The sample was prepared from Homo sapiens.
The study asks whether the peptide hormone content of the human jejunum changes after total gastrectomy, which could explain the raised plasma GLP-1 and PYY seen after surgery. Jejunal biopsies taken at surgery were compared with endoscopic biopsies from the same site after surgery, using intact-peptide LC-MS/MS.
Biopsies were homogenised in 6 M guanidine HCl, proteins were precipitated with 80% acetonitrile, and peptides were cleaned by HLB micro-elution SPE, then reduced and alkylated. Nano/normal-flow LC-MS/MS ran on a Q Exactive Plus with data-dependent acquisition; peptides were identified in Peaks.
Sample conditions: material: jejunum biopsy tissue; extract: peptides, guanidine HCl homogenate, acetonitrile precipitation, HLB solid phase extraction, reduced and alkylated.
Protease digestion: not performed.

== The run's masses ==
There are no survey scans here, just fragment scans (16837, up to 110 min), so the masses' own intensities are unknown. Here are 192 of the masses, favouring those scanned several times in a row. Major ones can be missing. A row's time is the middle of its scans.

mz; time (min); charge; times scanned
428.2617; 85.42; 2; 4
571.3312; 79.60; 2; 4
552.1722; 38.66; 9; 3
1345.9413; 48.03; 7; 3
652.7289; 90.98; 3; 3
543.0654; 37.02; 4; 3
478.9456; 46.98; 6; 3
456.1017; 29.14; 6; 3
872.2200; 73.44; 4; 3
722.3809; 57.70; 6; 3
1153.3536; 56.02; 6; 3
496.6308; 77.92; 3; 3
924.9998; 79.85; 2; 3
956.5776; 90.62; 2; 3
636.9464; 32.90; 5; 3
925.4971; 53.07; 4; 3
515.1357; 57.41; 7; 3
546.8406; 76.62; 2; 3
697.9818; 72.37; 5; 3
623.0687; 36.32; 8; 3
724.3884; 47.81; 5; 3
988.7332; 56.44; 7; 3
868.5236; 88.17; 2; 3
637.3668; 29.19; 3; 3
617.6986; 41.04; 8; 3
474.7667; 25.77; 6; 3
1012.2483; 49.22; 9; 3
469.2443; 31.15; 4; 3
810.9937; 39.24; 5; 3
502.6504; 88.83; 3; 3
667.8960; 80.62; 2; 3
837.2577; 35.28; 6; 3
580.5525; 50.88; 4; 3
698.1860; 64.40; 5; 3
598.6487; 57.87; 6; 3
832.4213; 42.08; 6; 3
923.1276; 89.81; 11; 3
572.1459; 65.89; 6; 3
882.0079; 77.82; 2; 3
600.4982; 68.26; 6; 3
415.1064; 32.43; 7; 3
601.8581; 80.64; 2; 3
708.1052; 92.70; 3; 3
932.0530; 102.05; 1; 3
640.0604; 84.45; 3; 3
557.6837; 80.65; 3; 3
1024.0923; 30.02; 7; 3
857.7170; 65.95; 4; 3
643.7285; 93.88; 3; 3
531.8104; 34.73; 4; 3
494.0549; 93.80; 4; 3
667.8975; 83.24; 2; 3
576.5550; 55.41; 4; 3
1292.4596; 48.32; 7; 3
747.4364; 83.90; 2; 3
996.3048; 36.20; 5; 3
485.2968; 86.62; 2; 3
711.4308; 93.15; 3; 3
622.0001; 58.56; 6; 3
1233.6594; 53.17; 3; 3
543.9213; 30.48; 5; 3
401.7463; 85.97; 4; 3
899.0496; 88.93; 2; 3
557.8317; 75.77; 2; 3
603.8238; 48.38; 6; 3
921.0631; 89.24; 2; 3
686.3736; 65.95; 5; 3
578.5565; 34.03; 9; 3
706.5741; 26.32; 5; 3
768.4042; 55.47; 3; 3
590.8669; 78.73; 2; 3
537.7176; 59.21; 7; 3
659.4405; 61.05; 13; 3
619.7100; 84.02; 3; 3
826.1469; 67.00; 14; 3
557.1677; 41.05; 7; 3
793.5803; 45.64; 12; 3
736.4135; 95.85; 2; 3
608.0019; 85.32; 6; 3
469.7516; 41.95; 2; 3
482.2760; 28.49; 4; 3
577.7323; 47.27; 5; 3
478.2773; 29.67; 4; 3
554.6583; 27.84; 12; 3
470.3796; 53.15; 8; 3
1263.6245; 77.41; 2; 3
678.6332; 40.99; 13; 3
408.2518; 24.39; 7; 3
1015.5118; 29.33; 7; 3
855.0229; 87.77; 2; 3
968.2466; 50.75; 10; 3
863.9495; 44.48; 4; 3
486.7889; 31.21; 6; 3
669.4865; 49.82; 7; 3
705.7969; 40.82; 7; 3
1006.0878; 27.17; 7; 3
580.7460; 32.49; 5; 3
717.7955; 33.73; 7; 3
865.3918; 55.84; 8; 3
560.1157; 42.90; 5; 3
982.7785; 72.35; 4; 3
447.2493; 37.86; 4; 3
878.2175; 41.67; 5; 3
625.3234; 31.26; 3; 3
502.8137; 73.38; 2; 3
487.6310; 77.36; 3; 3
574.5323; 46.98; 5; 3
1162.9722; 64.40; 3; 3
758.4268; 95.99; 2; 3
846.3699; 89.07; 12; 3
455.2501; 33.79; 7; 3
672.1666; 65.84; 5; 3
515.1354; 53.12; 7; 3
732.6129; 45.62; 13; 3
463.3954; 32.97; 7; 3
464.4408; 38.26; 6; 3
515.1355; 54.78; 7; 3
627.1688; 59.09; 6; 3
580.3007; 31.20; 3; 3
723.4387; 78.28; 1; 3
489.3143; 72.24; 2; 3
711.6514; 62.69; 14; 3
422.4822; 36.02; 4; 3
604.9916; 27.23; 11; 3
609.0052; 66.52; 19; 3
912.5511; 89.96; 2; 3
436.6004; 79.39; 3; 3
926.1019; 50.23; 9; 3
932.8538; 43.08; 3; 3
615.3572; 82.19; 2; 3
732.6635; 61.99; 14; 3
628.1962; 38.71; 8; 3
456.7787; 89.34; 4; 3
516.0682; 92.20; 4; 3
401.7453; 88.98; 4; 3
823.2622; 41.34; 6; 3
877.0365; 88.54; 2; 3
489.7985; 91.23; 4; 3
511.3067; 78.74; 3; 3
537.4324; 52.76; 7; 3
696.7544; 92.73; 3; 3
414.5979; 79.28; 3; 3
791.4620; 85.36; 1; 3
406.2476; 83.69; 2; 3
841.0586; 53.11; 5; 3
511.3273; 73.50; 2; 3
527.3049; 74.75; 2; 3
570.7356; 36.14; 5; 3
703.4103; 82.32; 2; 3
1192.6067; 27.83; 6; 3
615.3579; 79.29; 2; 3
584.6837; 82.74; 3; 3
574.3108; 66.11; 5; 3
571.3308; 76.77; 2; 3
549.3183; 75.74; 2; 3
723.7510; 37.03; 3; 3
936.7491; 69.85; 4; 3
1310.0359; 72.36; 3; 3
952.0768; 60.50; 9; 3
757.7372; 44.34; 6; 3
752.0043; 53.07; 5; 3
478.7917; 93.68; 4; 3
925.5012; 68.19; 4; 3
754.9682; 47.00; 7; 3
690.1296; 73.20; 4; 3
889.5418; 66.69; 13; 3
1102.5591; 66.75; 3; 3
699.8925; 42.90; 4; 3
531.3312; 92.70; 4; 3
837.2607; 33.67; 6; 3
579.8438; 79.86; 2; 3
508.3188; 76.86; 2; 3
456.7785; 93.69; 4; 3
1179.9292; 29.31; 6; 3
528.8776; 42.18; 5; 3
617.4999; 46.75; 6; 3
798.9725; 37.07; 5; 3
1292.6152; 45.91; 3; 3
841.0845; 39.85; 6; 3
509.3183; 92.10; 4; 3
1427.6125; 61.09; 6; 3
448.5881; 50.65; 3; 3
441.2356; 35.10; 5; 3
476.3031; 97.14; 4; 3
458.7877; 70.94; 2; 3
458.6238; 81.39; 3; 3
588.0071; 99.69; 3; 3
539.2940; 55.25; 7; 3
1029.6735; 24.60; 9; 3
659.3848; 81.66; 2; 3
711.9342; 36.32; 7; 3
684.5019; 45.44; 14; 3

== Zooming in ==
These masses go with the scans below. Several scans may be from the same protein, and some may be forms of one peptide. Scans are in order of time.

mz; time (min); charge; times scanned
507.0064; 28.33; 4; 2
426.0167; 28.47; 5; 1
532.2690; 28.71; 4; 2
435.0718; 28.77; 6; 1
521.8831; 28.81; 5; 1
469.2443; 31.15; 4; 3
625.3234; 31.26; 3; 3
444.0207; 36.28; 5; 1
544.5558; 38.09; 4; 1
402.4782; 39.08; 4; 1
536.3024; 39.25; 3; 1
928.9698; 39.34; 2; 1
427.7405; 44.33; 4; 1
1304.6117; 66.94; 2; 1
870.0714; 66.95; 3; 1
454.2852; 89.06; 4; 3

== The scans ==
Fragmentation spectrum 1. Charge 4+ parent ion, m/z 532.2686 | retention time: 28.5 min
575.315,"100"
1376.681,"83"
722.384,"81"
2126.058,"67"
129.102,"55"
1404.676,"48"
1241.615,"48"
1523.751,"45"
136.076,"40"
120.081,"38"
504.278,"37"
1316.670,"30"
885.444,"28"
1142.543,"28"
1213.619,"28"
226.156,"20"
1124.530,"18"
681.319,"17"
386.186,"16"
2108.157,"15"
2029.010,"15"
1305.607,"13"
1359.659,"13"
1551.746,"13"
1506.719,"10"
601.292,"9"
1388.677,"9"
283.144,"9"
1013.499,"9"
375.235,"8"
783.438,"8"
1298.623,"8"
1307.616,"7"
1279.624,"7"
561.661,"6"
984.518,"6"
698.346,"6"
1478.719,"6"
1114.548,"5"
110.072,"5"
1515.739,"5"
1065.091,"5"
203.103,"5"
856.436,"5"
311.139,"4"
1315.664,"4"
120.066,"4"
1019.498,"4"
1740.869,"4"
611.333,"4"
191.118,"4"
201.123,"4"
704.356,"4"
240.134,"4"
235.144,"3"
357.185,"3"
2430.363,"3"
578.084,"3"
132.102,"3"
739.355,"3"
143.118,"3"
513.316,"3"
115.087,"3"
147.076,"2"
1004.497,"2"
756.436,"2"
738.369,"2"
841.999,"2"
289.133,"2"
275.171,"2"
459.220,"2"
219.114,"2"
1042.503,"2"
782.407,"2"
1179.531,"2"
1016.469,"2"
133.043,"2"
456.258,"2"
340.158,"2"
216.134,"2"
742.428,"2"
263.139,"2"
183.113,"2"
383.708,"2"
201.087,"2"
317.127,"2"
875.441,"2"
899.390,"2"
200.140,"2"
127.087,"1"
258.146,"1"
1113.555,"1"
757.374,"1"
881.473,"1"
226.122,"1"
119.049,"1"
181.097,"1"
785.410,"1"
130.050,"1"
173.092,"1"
Fragment assignments: [(120.066, "y1 +T"), (375.235, "y3 +RV"), (504.278, "y4 +E"), (575.315, "y5 +A"), (722.384, "y6 +F"), (885.444, "y7 +Y"), (984.518, "y8 +V"), (1113.555, "y9 +E"), (1515.739, "y12 +C[+57.0215]NK"), (1740.869, "y14 +PK"), (2029.010, "y16 +KC[+57.0215]"), (226.156, "b2 +PK"), (386.186, "b3 +C[+57.0215]"), (611.333, "b5 +PK"), (1013.499, "b8 +C[+57.0215]NK"), (1142.543, "b9 +E"), (1241.615, "b10 +V"), (1404.676, "b11 +Y"), (1551.746, "b12 +F"), (201.123, "y2-18"), (1124.530, "b9-18"), (1114.548, "a9"), (1213.619, "a10"), (1376.681, "a11"), (1523.751, "a12"), (2126.058, "precursor"), (173.092, "internal AE-28"), (191.118, "internal FA-28"), (201.087, "internal AE"), (219.114, "internal FA"), (235.144, "internal VY-28"), (240.134, "internal KE-18"), (258.146, "internal KE"), (263.139, "internal VY"), (283.144, "internal YF-28"), (289.133, "internal KC[+57.0215]"), (311.139, "internal YF"), (456.258, "internal AERV"), (120.081, "Imm-F"), (133.043, "Imm-C(cam)"), (136.076, "Imm-Y")]
Rank 1: PKC[+57.0215]PKC[+57.0215]NKEVYFAERVT, confident
Protein: Cysteine-rich protein 1 (CRIP1, P50238)

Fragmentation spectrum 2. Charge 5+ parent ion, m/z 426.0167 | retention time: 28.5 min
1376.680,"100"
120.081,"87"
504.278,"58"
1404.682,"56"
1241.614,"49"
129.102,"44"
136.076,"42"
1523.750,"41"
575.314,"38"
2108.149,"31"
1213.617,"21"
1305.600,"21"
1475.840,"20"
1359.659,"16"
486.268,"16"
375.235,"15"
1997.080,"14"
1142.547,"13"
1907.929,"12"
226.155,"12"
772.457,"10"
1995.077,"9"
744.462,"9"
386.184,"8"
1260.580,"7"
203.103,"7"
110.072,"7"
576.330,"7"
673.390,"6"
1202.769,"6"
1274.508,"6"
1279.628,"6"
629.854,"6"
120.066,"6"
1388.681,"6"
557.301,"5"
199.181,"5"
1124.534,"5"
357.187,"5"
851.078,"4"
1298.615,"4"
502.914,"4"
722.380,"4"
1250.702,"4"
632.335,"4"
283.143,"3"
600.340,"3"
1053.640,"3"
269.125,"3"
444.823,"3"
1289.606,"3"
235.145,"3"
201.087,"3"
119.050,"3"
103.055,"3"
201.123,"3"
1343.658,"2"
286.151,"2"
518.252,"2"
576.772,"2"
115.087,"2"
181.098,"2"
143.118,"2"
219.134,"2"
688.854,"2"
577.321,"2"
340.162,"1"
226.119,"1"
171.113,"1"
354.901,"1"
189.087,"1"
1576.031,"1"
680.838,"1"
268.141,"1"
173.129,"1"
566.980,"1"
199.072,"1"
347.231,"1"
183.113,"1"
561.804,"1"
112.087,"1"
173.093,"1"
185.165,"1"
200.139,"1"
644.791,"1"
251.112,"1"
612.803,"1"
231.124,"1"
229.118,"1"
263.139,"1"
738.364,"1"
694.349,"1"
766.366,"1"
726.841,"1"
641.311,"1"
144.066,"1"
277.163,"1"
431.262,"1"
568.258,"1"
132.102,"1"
Same neutral mass as scan 1, at another charge and at about the same time. Shared peaks include scan 1's b9, b10, b11, y1, y3, y4, y5 and y6.
Fragment assignments: [(120.066, "y1 +T"), (219.134, "y2 +V"), (375.235, "y3 +R"), (504.278, "y4 +E"), (575.314, "y5 +A"), (722.380, "y6 +F"), (226.155, "b2 +PK"), (386.184, "b3 +C[+57.0215]"), (1142.547, "b9"), (1241.614, "b10 +V"), (1404.682, "b11 +Y"), (1907.929, "b15"), (201.123, "y2-18"), (486.268, "y4-18"), (557.301, "y5-18"), (1124.534, "b9-18"), (612.803, "b10-17(2+)"), (1213.617, "a10"), (1376.680, "a11"), (173.093, "internal AE-28"), (201.087, "internal AE"), (229.118, "internal EV"), (235.145, "internal VY-28"), (263.139, "internal VY"), (268.141, "internal ER-18"), (286.151, "internal ER"), (357.187, "internal AER"), (112.087, "Imm-R-17"), (120.081, "Imm-F"), (136.076, "Imm-Y")]
Rank 1: PKC[+57.0215]PKC[+57.0215]NKEVYFAERVT, probable; alternatively KPC[+57.0215]PKC[+57.0215]NKEVYFAERVT, unlikely
The peaks leave doubt about the order of one residue pair.
Protein: Cysteine-rich protein 1 (CRIP1, P50238)

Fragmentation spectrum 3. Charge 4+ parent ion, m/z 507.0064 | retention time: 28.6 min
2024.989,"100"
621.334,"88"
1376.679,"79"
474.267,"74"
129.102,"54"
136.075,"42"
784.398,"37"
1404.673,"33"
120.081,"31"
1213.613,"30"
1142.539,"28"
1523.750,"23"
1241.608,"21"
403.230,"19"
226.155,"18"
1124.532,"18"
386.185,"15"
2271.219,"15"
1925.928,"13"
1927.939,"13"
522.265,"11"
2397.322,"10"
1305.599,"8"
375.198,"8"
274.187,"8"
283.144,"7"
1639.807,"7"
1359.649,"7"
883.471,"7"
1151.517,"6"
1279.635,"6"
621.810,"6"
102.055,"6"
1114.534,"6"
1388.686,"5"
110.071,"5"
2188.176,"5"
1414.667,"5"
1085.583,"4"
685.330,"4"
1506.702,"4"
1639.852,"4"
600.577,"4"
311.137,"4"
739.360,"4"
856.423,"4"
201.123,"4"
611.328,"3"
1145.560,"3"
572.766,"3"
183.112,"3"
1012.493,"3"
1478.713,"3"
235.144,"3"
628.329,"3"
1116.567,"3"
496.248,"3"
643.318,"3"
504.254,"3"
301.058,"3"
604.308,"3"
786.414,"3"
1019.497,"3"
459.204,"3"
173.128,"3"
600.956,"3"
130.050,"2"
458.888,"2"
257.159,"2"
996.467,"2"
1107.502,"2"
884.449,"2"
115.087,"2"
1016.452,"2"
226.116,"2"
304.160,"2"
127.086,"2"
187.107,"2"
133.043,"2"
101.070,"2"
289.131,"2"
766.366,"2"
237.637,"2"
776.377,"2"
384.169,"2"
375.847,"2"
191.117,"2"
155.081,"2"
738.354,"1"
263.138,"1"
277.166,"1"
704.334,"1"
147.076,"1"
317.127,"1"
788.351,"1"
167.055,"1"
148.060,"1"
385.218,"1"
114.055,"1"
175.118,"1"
Compared with scan 1, the neutral mass is about 101.05 Da lighter. Recurring here: scan 1's b2, b3, b5, b9, b10 and b11. Moved by the same mass: that scan's y3 to 274.187 (y2 here), y4 to 403.230 (y3 here), y5 to 474.267 (y4 here), y6 to 621.334 (y5 here), y7 to 784.398 (y6 here).
Fragment assignments: [(274.187, "y2 +RV"), (403.230, "y3 +E"), (474.267, "y4 +A"), (237.637, "y4(2+)"), (621.334, "y5 +F"), (784.398, "y6 +Y"), (883.471, "y7 +V"), (1012.493, "y8 +E"), (1414.667, "y11 +C[+57.0215]NK"), (1639.807, "y13 +PK"), (1927.939, "y15 +KC[+57.0215]"), (643.318, "y15(3+)"), (226.155, "b2 +PK"), (386.185, "b3 +C[+57.0215]"), (611.328, "b5 +PK"), (1142.539, "b9"), (1241.608, "b10 +V"), (1404.673, "b11 +Y"), (776.377, "b12(2+) +F"), (257.159, "y2-17"), (385.218, "y3-18"), (604.308, "y5-17"), (996.467, "b8-17"), (1124.532, "b9-18"), (1213.613, "a10"), (1376.679, "a11"), (2024.989, "precursor"), (235.144, "internal VY-28"), (263.138, "internal VY"), (283.144, "internal YF-28"), (289.131, "internal KC[+57.0215]"), (311.137, "internal YF"), (504.254, "internal FAER"), (102.055, "Imm-E"), (120.081, "Imm-F"), (133.043, "Imm-C(cam)"), (136.075, "Imm-Y")]
Rank 1: PKC[+57.0215]PKC[+57.0215]NKEVYFAERV, confident
Protein: Cysteine-rich protein 1 (CRIP1, P50238)

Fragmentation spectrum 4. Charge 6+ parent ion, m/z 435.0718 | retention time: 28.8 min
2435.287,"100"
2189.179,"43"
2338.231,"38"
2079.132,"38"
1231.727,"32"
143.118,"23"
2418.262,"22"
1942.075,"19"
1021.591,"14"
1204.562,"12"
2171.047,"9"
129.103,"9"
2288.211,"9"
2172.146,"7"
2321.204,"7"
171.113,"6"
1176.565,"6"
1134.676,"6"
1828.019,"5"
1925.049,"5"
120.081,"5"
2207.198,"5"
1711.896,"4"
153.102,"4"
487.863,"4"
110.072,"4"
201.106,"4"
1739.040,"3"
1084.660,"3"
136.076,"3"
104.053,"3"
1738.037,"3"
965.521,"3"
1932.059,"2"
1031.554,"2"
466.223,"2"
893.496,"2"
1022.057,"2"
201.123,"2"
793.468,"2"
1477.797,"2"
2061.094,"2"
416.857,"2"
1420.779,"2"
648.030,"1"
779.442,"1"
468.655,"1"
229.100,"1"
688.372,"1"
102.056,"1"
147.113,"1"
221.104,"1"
Fragment assignments: [(893.496, "y8"), (1021.591, "y9 +K"), (1134.676, "y10 +L"), (1231.727, "y11 +P"), (779.442, "y14(2+) +PTQ"), (1828.019, "y16 +NR"), (1942.075, "y17 +N"), (648.030, "y17(3+)"), (2079.132, "y18 +H"), (2207.198, "y19 +Q"), (2338.231, "y20 +M"), (2435.287, "y21 +P"), (171.113, "b2 +AV"), (1925.049, "y17-17"), (1031.554, "y18-17(2+)"), (2189.179, "y19-18"), (2321.204, "y20-17"), (2418.262, "y21-17"), (153.102, "b2-18"), (143.118, "a2"), (201.106, "internal PM-28"), (201.123, "internal TV"), (229.100, "internal PM"), (104.053, "Imm-M"), (110.072, "Imm-H"), (120.081, "Imm-F")]
Rank 1: AVPMQHNNRPTQPLKGRTVRASF, confident
Protein: Carbonic anhydrase 1 (CA1, P00915)

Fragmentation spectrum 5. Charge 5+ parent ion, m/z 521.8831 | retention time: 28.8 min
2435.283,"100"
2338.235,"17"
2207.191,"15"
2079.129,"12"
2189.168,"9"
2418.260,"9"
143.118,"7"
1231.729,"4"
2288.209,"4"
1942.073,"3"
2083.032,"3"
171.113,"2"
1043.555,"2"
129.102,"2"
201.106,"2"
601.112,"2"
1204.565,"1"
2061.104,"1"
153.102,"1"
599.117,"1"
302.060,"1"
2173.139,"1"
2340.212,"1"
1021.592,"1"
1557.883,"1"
Same neutral mass as scan 4, at another charge and at about the same time. Shared peaks include scan 4's b2, y9, y11, y17, y18, y19, y20 and y21.
Fragment assignments: [(1021.592, "y9"), (1231.729, "y11 +PL"), (1557.883, "y14 +PTQ"), (1942.073, "y17 +NNR"), (2079.129, "y18 +H"), (2207.191, "y19 +Q"), (2338.235, "y20 +M"), (2435.283, "y21 +P"), (171.113, "b2 +AV"), (2061.104, "y18-18"), (2189.168, "y19-18"), (2418.260, "y21-17"), (153.102, "b2-18"), (143.118, "a2")]
Rank 1: AVPMQHNNRPTQPLKGRTVRASF, probable
Protein: Carbonic anhydrase 1 (CA1, P00915)

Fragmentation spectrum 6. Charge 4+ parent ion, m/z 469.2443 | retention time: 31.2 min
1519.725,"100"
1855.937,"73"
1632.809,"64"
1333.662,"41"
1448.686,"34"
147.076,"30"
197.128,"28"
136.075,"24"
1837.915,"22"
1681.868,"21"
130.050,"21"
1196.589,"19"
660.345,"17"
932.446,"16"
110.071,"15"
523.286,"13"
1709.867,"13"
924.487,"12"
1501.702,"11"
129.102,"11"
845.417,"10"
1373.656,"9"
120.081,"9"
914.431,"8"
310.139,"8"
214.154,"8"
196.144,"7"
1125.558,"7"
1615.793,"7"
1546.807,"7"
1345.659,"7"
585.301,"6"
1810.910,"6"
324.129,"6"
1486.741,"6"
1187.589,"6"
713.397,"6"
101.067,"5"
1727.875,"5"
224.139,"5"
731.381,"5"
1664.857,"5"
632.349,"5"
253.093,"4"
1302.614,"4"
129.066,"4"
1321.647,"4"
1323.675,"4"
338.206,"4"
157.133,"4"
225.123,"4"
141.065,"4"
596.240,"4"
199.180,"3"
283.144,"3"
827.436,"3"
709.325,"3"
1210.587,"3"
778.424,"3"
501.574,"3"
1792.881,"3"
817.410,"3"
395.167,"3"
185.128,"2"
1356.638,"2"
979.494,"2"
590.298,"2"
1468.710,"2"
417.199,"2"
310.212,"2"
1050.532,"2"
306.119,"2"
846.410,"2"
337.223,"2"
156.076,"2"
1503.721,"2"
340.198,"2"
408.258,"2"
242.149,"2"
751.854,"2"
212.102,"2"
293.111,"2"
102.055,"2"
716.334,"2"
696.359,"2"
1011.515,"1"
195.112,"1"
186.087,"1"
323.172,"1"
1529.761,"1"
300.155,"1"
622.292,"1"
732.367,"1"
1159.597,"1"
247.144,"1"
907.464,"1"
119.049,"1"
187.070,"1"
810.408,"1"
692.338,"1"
Fragment assignments: [(147.076, "y1 +Q"), (310.139, "y2 +Y"), (585.301, "y4 +KF"), (713.397, "y5 +K"), (827.436, "y6 +N"), (924.487, "y7 +P"), (1011.515, "y8 +S"), (1125.558, "y9 +N"), (1196.589, "y10 +A"), (1333.662, "y11 +H"), (1448.686, "y12 +D"), (1519.725, "y13 +A"), (1632.809, "y14 +L"), (242.149, "b2 +QL"), (1727.875, "b15"), (129.066, "y1-18"), (130.050, "y1-17"), (293.111, "y2-17"), (696.359, "y5-17"), (810.408, "y6-17"), (907.464, "y7-17"), (590.298, "y10-17(2+)"), (716.334, "y12-17(2+)"), (1501.702, "y13-18"), (751.854, "y13-17(2+)"), (1615.793, "y14-17"), (224.139, "b2-18"), (225.123, "b2-17"), (337.223, "b3-18"), (338.206, "b3-17"), (408.258, "b4-18"), (523.286, "b5-18"), (660.345, "b6-18"), (731.381, "b7-18"), (732.367, "b7-17"), (845.417, "b8-18"), (846.410, "b8-17"), (932.446, "b9-18"), (1546.807, "b14-18"), (1709.867, "b15-18"), (214.154, "a2"), (157.133, "internal LA-28"), (185.128, "internal LA"), (186.087, "internal AN"), (187.070, "internal AD"), (212.102, "internal PN"), (253.093, "internal DH"), (300.155, "internal LAD"), (324.129, "internal ADH"), (340.198, "internal PNK"), (395.167, "internal ADHA"), (778.424, "internal PNKKFY"), (110.071, "Imm-H"), (120.081, "Imm-F"), (136.075, "Imm-Y")]
Rank 1: QLLADHANSPNKKFYQ, confident
Protein: Trifunctional enzyme subunit alpha, mitochondrial (HADHA, P40939)

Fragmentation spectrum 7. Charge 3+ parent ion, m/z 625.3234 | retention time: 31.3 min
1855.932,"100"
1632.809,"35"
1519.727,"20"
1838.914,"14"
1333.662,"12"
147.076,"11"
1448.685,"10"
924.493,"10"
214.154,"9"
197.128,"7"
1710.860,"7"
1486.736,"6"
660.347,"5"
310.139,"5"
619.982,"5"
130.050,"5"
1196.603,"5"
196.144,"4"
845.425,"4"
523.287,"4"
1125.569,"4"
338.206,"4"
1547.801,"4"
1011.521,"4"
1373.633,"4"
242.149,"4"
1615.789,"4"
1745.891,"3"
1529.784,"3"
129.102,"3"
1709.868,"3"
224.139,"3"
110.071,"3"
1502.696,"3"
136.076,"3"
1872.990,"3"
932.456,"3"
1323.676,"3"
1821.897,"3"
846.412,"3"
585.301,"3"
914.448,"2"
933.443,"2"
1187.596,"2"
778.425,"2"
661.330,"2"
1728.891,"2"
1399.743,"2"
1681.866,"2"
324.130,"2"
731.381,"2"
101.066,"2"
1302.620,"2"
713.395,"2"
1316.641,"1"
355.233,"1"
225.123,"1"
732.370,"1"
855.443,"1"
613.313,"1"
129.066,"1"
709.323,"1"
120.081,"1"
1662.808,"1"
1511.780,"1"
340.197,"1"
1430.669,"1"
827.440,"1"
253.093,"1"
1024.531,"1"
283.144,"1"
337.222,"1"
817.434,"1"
The same neutral mass as scan 6, at another charge and at about the same time. Shared peaks include scan 6's y7, y8, y9, y10, y11, y12, y13 and y14.
Fragment assignments: [(147.076, "y1 +Q"), (310.139, "y2 +Y"), (585.301, "y4 +KF"), (713.395, "y5 +K"), (827.440, "y6 +N"), (924.493, "y7 +P"), (1011.521, "y8 +S"), (1125.569, "y9 +N"), (1196.603, "y10 +A"), (1333.662, "y11 +H"), (1448.685, "y12 +D"), (1519.727, "y13 +A"), (1632.809, "y14 +L"), (1745.891, "y15 +L"), (242.149, "b2 +QL"), (355.233, "b3 +L"), (129.066, "y1-18"), (130.050, "y1-17"), (1316.641, "y11-17"), (1430.669, "y12-18"), (1502.696, "y13-17"), (1615.789, "y14-17"), (224.139, "b2-18"), (225.123, "b2-17"), (337.222, "b3-18"), (338.206, "b3-17"), (523.287, "b5-18"), (660.347, "b6-18"), (661.330, "b6-17"), (731.381, "b7-18"), (732.370, "b7-17"), (845.425, "b8-18"), (846.412, "b8-17"), (932.456, "b9-18"), (933.443, "b9-17"), (1399.743, "b13-18"), (1547.801, "b14-17"), (1709.868, "b15-18"), (1710.860, "b15-17"), (855.443, "b15-18(2+)"), (214.154, "a2"), (253.093, "internal DH"), (324.130, "internal ADH"), (340.197, "internal PNK"), (778.425, "internal PNKKFY"), (110.071, "Imm-H"), (120.081, "Imm-F"), (136.076, "Imm-Y")]
Rank 1: QLLADHANSPNKKFYQ, confident
Protein: Trifunctional enzyme subunit alpha, mitochondrial (HADHA, P40939)

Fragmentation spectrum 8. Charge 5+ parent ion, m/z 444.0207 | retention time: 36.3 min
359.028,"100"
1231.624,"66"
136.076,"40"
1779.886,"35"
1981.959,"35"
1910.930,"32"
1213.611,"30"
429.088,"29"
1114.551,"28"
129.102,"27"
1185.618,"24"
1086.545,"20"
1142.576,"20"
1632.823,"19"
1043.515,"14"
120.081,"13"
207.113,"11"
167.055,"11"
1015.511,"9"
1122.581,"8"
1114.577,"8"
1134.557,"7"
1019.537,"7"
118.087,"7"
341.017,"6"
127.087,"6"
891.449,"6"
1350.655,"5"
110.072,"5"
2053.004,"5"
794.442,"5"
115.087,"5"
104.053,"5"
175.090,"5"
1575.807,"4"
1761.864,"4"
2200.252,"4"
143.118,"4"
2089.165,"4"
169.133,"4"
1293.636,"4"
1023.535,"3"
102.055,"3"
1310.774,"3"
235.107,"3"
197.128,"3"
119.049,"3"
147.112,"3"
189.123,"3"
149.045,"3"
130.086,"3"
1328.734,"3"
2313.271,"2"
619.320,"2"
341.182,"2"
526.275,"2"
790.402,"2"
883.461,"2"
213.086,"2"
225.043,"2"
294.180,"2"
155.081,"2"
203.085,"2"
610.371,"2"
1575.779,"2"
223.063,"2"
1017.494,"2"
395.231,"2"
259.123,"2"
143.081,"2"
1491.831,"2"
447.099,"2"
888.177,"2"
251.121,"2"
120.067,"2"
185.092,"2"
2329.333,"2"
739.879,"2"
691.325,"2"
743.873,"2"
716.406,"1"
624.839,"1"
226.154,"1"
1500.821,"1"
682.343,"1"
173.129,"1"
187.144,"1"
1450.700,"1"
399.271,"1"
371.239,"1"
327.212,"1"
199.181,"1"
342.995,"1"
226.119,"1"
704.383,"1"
Fragment assignments: [(147.112, "y1 +K"), (294.180, "y2 +F"), (395.231, "y3 +T"), (619.320, "y5 +SH"), (207.113, "y5(3+)"), (1293.636, "y12"), (1350.655, "y13 +G"), (739.879, "y14(2+) +K"), (1575.807, "y15 +P"), (1632.823, "y16 +G"), (1779.886, "y17 +F"), (1910.930, "y18 +M"), (1981.959, "y19 +A"), (2053.004, "y20 +A"), (235.107, "b2 +YA"), (129.102, "y1-18"), (130.086, "y1-17"), (1761.864, "y17-18"), (1450.700, "b15-18"), (102.055, "Imm-E"), (104.053, "Imm-M"), (110.072, "Imm-H"), (120.081, "Imm-F"), (136.076, "Imm-Y")]
Rank 1: YAAMFGPKGFGRGGAESHTFK, confident
Protein: Cysteine-rich protein 1 (CRIP1, P50238)

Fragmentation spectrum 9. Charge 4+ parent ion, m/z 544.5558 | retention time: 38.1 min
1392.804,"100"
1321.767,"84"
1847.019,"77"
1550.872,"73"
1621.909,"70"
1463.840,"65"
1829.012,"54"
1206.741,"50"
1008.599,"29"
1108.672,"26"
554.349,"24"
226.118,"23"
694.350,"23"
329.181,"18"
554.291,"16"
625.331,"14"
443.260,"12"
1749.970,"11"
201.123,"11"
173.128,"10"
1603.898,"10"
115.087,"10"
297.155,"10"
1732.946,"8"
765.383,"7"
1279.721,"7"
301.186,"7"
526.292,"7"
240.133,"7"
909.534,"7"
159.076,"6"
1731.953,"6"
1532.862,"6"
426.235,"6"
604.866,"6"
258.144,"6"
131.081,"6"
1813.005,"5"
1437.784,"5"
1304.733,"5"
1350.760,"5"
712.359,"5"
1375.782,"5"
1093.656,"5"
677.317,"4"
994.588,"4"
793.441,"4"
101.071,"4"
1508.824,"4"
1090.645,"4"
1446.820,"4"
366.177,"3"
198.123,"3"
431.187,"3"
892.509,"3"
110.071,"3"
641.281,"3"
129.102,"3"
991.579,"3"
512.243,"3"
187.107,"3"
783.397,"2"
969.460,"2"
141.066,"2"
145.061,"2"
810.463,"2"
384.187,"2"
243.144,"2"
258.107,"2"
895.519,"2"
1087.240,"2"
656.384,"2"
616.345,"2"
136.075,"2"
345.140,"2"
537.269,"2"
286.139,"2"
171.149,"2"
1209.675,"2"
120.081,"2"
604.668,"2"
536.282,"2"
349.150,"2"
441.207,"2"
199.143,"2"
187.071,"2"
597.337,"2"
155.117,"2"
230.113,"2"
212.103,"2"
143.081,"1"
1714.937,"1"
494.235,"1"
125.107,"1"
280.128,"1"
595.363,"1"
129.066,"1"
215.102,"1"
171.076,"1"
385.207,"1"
Fragment assignments: [(810.463, "y7"), (909.534, "y8 +V"), (1008.599, "y9 +V"), (1206.741, "y11 +VV"), (1321.767, "y12 +D"), (1392.804, "y13 +A"), (1463.840, "y14 +A"), (1550.872, "y15 +S"), (1621.909, "y16 +A"), (1749.970, "y17 +Q"), (1847.019, "y18 +P"), (616.345, "y18(3+)"), (201.123, "b2 +LS"), (258.144, "b3 +G"), (329.181, "b4 +A"), (426.235, "b5 +P"), (554.291, "b6 +Q"), (625.331, "b7 +A"), (712.359, "b8 +S"), (783.397, "b9 +A"), (969.460, "b11 +AD"), (443.260, "y4-17"), (656.384, "y6-17"), (793.441, "y7-17"), (892.509, "y8-17"), (991.579, "y9-17"), (1090.645, "y10-17"), (595.363, "y11-17(2+)"), (1304.733, "y12-17"), (1375.782, "y13-17"), (1446.820, "y14-17"), (1532.862, "y15-18"), (1603.898, "y16-18"), (1731.953, "y17-18"), (1732.946, "y17-17"), (1829.012, "y18-18"), (240.133, "b3-18"), (536.282, "b6-18"), (537.269, "b6-17"), (694.350, "b8-18"), (765.383, "b9-18"), (173.128, "a2"), (301.186, "a4"), (597.337, "a7"), (115.087, "internal AA-28"), (129.066, "internal GA"), (131.081, "internal AS-28"), (141.066, "internal AS-18"), (143.081, "internal AA"), (145.061, "internal SG"), (159.076, "internal AS"), (171.149, "internal VV-28"), (187.071, "internal AD"), (187.107, "internal DV-28"), (198.123, "internal PQ-28"), (199.143, "internal VV"), (212.103, "internal ASA-18"), (215.102, "internal DV"), (226.118, "internal PQ"), (230.113, "internal ASA"), (258.107, "internal AAD"), (286.139, "internal ADV"), (297.155, "internal APQ"), (345.140, "internal SAAD"), (384.187, "internal PQAS"), (385.207, "internal ADVV"), (101.071, "Imm-Q"), (110.071, "Imm-H")]
Rank 1: LSGAPQASAADVVVVHGRRTAI, confident
Protein: 3-ketoacyl-CoA thiolase, peroxisomal (ACAA1, P09110)

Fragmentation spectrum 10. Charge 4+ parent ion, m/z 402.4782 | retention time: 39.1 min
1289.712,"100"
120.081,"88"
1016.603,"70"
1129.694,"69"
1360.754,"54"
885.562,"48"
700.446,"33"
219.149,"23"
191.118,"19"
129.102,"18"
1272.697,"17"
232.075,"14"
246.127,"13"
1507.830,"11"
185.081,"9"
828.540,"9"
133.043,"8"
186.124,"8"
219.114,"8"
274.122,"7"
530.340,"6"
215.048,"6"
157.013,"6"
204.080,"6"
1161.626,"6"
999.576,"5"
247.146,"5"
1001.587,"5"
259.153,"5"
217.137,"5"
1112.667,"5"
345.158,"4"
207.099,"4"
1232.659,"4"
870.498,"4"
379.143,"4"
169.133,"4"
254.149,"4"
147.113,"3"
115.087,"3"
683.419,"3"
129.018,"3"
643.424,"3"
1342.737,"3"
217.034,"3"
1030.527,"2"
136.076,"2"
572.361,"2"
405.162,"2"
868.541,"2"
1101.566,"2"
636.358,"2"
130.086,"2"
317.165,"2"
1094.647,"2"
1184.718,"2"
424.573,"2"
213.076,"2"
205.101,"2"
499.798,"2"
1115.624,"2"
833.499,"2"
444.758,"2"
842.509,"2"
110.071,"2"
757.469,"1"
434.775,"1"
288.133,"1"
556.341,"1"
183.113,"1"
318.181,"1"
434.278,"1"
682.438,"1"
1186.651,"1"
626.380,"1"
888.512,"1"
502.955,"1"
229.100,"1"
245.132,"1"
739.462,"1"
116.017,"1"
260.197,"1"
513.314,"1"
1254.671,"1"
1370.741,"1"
Fragment assignments: [(147.113, "y1 +K"), (260.197, "y2 +I"), (530.340, "y4 +NR"), (643.424, "y5 +L"), (700.446, "y6 +G"), (828.540, "y7 +K"), (885.562, "y8 +G"), (1016.603, "y9 +M"), (1129.694, "y10 +L"), (1289.712, "y11 +C[+57.0215]"), (1360.754, "y12 +A"), (1507.830, "y13 +F"), (247.146, "b2 +VF"), (318.181, "b3 +A"), (129.102, "y1-18"), (130.086, "y1-17"), (513.314, "y4-17"), (683.419, "y6-17"), (868.541, "y8-17"), (434.775, "y8-17(2+)"), (999.576, "y9-17"), (1112.667, "y10-17"), (1272.697, "y11-17"), (219.149, "a2"), (186.124, "internal GK"), (191.118, "internal FA-28"), (204.080, "internal AC[+57.0215]-28"), (217.137, "internal LM-28"), (219.114, "internal FA"), (232.075, "internal AC[+57.0215]"), (245.132, "internal LM"), (246.127, "internal C[+57.0215]L-28"), (274.122, "internal C[+57.0215]L"), (317.165, "internal MGK"), (345.158, "internal AC[+57.0215]L"), (379.143, "internal FAC[+57.0215]"), (405.162, "internal C[+57.0215]LM"), (120.081, "Imm-F"), (133.043, "Imm-C(cam)")]
Rank 1: VFAC[+57.0215]LMGKGLNRIK, confident
Protein: Plastin-1 (PLS1, Q14651)

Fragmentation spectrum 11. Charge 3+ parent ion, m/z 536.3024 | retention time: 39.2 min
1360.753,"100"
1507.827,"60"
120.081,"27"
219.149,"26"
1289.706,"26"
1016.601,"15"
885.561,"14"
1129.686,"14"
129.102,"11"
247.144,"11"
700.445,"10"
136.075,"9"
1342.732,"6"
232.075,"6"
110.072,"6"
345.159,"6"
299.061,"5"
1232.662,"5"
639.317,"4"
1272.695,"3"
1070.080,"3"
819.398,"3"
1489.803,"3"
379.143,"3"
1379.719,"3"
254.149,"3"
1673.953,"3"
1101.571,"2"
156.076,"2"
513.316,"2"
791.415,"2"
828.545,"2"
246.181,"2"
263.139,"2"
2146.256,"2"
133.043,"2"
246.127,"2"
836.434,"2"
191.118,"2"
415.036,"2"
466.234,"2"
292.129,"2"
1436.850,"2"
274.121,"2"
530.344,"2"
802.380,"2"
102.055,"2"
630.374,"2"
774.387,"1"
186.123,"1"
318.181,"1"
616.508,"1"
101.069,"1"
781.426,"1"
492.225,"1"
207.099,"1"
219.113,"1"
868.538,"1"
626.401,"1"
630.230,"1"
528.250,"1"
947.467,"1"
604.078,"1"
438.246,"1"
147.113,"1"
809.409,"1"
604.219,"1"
Same neutral mass as scan 10, in a different charge state and at about the same time. The peaks in common include that scan's y6, y7, y8, y9, y10, y11, y12 and y13.
Fragment assignments: [(147.113, "y1 +K"), (530.344, "y4 +NRI"), (700.445, "y6 +GL"), (828.545, "y7 +K"), (885.561, "y8 +G"), (1016.601, "y9 +M"), (1129.686, "y10 +L"), (1289.706, "y11 +C[+57.0215]"), (1360.753, "y12 +A"), (1507.827, "y13 +F"), (247.144, "b2 +VF"), (318.181, "b3 +A"), (129.102, "y1-18"), (513.316, "y4-17"), (626.401, "y5-17"), (868.538, "y8-17"), (1272.695, "y11-17"), (219.149, "a2"), (186.123, "internal GK"), (191.118, "internal FA-28"), (219.113, "internal FA"), (232.075, "internal AC[+57.0215]"), (246.127, "internal C[+57.0215]L-28"), (274.121, "internal C[+57.0215]L"), (345.159, "internal AC[+57.0215]L"), (379.143, "internal FAC[+57.0215]"), (492.225, "internal FAC[+57.0215]L"), (120.081, "Imm-F"), (133.043, "Imm-C(cam)")]
Rank 1: VFAC[+57.0215]LMGKGLNRIK, confident
Protein: Plastin-1 (PLS1, Q14651)

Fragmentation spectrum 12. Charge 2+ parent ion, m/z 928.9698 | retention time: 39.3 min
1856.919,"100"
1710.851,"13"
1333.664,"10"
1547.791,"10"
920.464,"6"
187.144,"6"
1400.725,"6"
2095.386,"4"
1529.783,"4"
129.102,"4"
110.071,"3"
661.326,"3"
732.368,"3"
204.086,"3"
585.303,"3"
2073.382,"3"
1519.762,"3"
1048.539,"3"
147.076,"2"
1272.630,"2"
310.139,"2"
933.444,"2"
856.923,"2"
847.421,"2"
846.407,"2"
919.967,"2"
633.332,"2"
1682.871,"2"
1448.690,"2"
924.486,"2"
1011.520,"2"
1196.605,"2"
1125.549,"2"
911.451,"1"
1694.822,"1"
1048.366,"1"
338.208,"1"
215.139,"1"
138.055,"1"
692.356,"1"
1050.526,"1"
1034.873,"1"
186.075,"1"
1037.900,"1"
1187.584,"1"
Relative to scan 6, the neutral mass is about 17.02 Da lighter. The peaks in common include scan 6's y1, y2, y4, y7, y8, y10, y11 and y12. Moved by the same mass: scan 6's b15 to 1710.851.
Fragment assignments: [(147.076, "y1 +Q"), (310.139, "y2 +Y"), (585.303, "y4 +KF"), (924.486, "y7 +PNK"), (1011.520, "y8 +S"), (1196.605, "y10 +AN"), (1333.664, "y11 +H"), (1448.690, "y12 +D"), (338.208, "b3 +[-17.0265]-QLL"), (661.326, "b6 +ADH"), (732.368, "b7 +A"), (846.407, "b8 +N"), (933.444, "b9 +S"), (1272.630, "b12 +PNK"), (1400.725, "b13 +K"), (1547.791, "b14 +F"), (1710.851, "b15 +Y"), (692.356, "b13-17(2+)"), (1529.783, "b14-18"), (847.421, "b15-17(2+)"), (633.332, "a6"), (1682.871, "a15"), (919.967, "precursor-18(2+)"), (920.464, "precursor-17(2+)"), (1856.919, "precursor"), (110.071, "Imm-H")]
Rank 1: [-17.0265]-QLLADHANSPNKKFYQ, confident
Protein: Trifunctional enzyme subunit alpha, mitochondrial (HADHA, P40939)

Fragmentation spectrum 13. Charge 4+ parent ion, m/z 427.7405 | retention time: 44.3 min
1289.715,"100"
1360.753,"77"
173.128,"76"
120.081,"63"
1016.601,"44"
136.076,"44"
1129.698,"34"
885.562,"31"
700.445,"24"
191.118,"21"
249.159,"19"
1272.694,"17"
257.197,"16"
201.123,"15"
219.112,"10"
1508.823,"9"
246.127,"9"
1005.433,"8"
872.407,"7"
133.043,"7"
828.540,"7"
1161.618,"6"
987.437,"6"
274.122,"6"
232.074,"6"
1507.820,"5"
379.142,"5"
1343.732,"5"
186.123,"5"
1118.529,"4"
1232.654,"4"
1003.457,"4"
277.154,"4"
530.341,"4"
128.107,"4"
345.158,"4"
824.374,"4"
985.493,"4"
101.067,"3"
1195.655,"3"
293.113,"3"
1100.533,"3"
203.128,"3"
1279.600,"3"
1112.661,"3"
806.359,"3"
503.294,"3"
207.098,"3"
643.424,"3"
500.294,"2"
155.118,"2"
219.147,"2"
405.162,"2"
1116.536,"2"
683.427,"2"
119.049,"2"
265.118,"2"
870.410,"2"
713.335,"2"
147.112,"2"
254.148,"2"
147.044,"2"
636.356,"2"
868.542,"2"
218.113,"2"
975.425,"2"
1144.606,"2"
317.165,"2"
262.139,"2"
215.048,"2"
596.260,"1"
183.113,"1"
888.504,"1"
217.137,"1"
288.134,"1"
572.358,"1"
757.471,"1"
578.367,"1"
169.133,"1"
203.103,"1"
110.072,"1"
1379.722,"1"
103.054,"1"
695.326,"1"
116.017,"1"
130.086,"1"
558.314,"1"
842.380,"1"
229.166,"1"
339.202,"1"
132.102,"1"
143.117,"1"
Compared with scan 11, the neutral mass is about 101.05 Da heavier. The peaks in common include that scan's y4, y6, y7, y8, y9, y11, y12 and y13.
Fragment assignments: [(147.112, "y1 +K"), (530.341, "y4 +NRI"), (643.424, "y5 +L"), (700.445, "y6 +G"), (828.540, "y7 +K"), (885.562, "y8 +G"), (1016.601, "y9 +M"), (1289.715, "y11 +C[+57.0215]L"), (1360.753, "y12 +A"), (1507.820, "y13 +F"), (201.123, "b2 +TV"), (130.086, "y1-17"), (868.542, "y8-17"), (500.294, "y9-17(2+)"), (1112.661, "y10-17"), (1272.694, "y11-17"), (1343.732, "y12-17"), (183.113, "b2-18"), (173.128, "a2"), (186.123, "internal GK"), (191.118, "internal FA-28"), (219.112, "internal FA"), (232.074, "internal AC[+57.0215]"), (246.127, "internal C[+57.0215]L-28"), (274.122, "internal C[+57.0215]L"), (317.165, "internal MGK"), (345.158, "internal AC[+57.0215]L"), (379.142, "internal FAC[+57.0215]"), (405.162, "internal C[+57.0215]LM"), (120.081, "Imm-F"), (133.043, "Imm-C(cam)"), (1508.823, "y13 13C")]
Rank 1: TVFAC[+57.0215]LMGKGLNRIK, confident
Protein: Plastin-1 (PLS1, Q14651)

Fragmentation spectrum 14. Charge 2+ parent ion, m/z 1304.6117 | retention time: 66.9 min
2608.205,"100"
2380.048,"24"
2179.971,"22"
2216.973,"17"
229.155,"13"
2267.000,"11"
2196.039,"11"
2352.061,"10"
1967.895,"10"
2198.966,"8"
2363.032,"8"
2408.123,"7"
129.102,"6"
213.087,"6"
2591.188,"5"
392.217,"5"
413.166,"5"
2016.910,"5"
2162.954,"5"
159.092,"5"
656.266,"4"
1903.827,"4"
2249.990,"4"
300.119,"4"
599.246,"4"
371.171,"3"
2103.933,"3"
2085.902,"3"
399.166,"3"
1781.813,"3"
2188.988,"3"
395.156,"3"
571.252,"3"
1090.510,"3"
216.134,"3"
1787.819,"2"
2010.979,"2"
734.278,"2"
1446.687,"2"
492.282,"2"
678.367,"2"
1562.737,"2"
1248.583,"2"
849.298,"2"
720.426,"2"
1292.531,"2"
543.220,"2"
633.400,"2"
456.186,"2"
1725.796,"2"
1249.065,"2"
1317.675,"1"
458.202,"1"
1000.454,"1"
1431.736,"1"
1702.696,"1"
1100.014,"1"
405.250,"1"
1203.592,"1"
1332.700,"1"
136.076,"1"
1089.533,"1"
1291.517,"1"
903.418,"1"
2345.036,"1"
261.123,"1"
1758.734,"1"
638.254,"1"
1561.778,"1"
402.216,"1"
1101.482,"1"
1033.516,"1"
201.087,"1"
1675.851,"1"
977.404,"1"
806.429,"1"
Fragment assignments: [(229.155, "y2 +PI"), (392.217, "y3 +Y"), (633.400, "y5 +KL"), (720.426, "y6 +S"), (1317.675, "y11"), (1431.736, "y12 +N"), (2196.039, "y18"), (2408.123, "y20 +PD"), (201.087, "b2 +[+42.0106]-AS"), (413.166, "b4 +PD"), (599.246, "b5 +W"), (656.266, "b6 +G"), (1291.517, "b11"), (1702.696, "b15"), (2216.973, "b19"), (2380.048, "b20 +Y"), (395.156, "b4-18"), (638.254, "b6-18"), (2085.902, "b18-18"), (2198.966, "b19-18"), (2363.032, "b20-17"), (571.252, "a5"), (2188.988, "a19"), (2352.061, "a20"), (2608.205, "precursor"), (300.119, "internal SPD"), (399.166, "internal PDW"), (402.216, "internal WSK"), (405.250, "internal KLY"), (456.186, "internal PDWG"), (492.282, "internal SKLY"), (734.278, "internal PDWGYD"), (136.076, "Imm-Y"), (159.092, "Imm-W"), (1292.531, "b11 13C")]
Rank 1: [+42.0106]-ASPDWGYDDKNGPEQWSKLYPI, probable
Protein: Carbonic anhydrase 1 (CA1, P00915)

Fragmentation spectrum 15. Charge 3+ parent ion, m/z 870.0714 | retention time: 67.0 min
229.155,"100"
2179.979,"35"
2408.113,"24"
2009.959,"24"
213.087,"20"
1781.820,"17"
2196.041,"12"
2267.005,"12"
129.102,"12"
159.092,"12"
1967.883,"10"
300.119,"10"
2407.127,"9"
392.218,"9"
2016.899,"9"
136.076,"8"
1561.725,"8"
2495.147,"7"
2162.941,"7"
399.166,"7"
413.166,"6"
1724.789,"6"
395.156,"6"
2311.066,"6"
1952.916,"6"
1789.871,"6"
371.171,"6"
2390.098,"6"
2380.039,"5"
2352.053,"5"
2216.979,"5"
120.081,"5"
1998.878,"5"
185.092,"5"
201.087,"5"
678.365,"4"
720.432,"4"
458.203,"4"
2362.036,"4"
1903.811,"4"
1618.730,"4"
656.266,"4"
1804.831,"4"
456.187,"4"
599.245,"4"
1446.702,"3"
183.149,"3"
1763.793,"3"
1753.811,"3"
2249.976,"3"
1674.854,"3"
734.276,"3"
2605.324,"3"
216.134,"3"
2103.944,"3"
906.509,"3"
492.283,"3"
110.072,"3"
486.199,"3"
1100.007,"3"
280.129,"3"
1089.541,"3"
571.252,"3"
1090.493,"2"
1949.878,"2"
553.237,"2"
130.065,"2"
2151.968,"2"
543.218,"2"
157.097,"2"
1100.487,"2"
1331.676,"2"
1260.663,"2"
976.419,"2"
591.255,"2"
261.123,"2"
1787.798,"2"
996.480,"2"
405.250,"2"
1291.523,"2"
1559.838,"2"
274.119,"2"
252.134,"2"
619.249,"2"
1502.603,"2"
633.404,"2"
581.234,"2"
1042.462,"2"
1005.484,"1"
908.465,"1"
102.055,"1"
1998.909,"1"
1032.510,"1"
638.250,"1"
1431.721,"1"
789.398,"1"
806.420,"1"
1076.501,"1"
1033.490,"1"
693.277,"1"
The same neutral mass as scan 14, in a different charge state and at about the same time. Recurring here: that scan's b20, y2, y3, y5, y6, y12, y18 and y20.
Fragment assignments: [(229.155, "y2 +PI"), (392.218, "y3 +Y"), (633.404, "y5 +KL"), (720.432, "y6 +S"), (906.509, "y7 +W"), (1260.663, "y10 +PEQ"), (1431.721, "y12 +NG"), (1674.854, "y14 +DK"), (1789.871, "y15 +D"), (2009.959, "y17 +GY"), (1005.484, "y17(2+)"), (2196.041, "y18 +W"), (2311.066, "y19 +D"), (2408.113, "y20 +P"), (2495.147, "y21 +S"), (201.087, "b2 +[+42.0106]-AS"), (413.166, "b4 +PD"), (599.245, "b5 +W"), (656.266, "b6 +G"), (1291.523, "b11"), (2216.979, "b19"), (2380.039, "b20 +Y"), (996.480, "y17-18(2+)"), (2390.098, "y20-18"), (280.129, "b3-18"), (395.156, "b4-18"), (581.234, "b5-18"), (638.250, "b6-18"), (1100.487, "b19-17(2+)"), (2362.036, "b20-18"), (571.252, "a5"), (2352.053, "a20"), (157.097, "internal SP-28"), (185.092, "internal SP"), (213.087, "internal PD"), (216.134, "internal SK"), (261.123, "internal YP"), (274.119, "internal WS"), (300.119, "internal SPD"), (399.166, "internal PDW"), (405.250, "internal KLY"), (456.187, "internal PDWG"), (486.199, "internal SPDW"), (492.283, "internal SKLY"), (619.249, "internal PDWGY"), (734.276, "internal PDWGYD"), (102.055, "Imm-E"), (136.076, "Imm-Y"), (159.092, "Imm-W")]
Rank 1: [+42.0106]-ASPDWGYDDKNGPEQWSKLYPI, confident
Protein: Carbonic anhydrase 1 (CA1, P00915)

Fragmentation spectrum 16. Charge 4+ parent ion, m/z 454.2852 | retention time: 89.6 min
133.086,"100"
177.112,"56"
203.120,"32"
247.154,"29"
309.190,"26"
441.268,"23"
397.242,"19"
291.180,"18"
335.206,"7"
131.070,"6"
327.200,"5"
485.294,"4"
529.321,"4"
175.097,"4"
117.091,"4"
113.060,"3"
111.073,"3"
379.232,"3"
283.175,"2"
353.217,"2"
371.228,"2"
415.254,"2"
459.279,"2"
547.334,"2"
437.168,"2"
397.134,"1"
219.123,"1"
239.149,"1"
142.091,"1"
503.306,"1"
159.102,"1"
Fragment assignments: nothing assigned
Rank 1: not identified

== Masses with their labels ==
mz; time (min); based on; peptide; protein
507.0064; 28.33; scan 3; PKC[+57.0215]PKC[+57.0215]NKEVYFAERV; CRIP1
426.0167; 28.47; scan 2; PKC[+57.0215]PKC[+57.0215]NKEVYFAERVT; CRIP1
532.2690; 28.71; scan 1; PKC[+57.0215]PKC[+57.0215]NKEVYFAERVT; CRIP1
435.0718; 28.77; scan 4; AVPMQHNNRPTQPLKGRTVRASF; CA1
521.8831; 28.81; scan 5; AVPMQHNNRPTQPLKGRTVRASF; CA1
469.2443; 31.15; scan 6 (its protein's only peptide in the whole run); QLLADHANSPNKKFYQ; HADHA (rests on one peptide)
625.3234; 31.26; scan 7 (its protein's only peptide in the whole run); QLLADHANSPNKKFYQ; HADHA (rests on one peptide)
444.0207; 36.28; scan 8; YAAMFGPKGFGRGGAESHTFK; CRIP1
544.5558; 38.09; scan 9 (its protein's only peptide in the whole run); LSGAPQASAADVVVVHGRRTAI; ACAA1 (rests on one peptide)
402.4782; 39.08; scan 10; VFAC[+57.0215]LMGKGLNRIK; PLS1
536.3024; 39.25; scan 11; VFAC[+57.0215]LMGKGLNRIK; PLS1
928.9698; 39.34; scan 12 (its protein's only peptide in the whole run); [-17.0265]-QLLADHANSPNKKFYQ; HADHA (rests on one peptide)
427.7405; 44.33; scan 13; TVFAC[+57.0215]LMGKGLNRIK; PLS1
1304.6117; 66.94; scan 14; [+42.0106]-ASPDWGYDDKNGPEQWSKLYPI; CA1
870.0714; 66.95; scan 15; [+42.0106]-ASPDWGYDDKNGPEQWSKLYPI; CA1
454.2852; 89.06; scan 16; unlabelled; -

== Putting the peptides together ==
- Scans 1, 2, 3 and 8: 3 peptides of Cysteine-rich protein 1 (CRIP1, P50238). These scans cover residues 2-18 and 57-77 of its 77 residues.
- Scans 4, 5, 14 and 15: 2 peptides of Carbonic anhydrase 1 (CA1, P00915). These scans cover residues 2-23 and 239-261 of its 261 residues.
- Scans 10, 11 and 13: 2 peptides of Plastin-1 (PLS1, Q14651). These scans cover residues 615-629 of its 629 residues.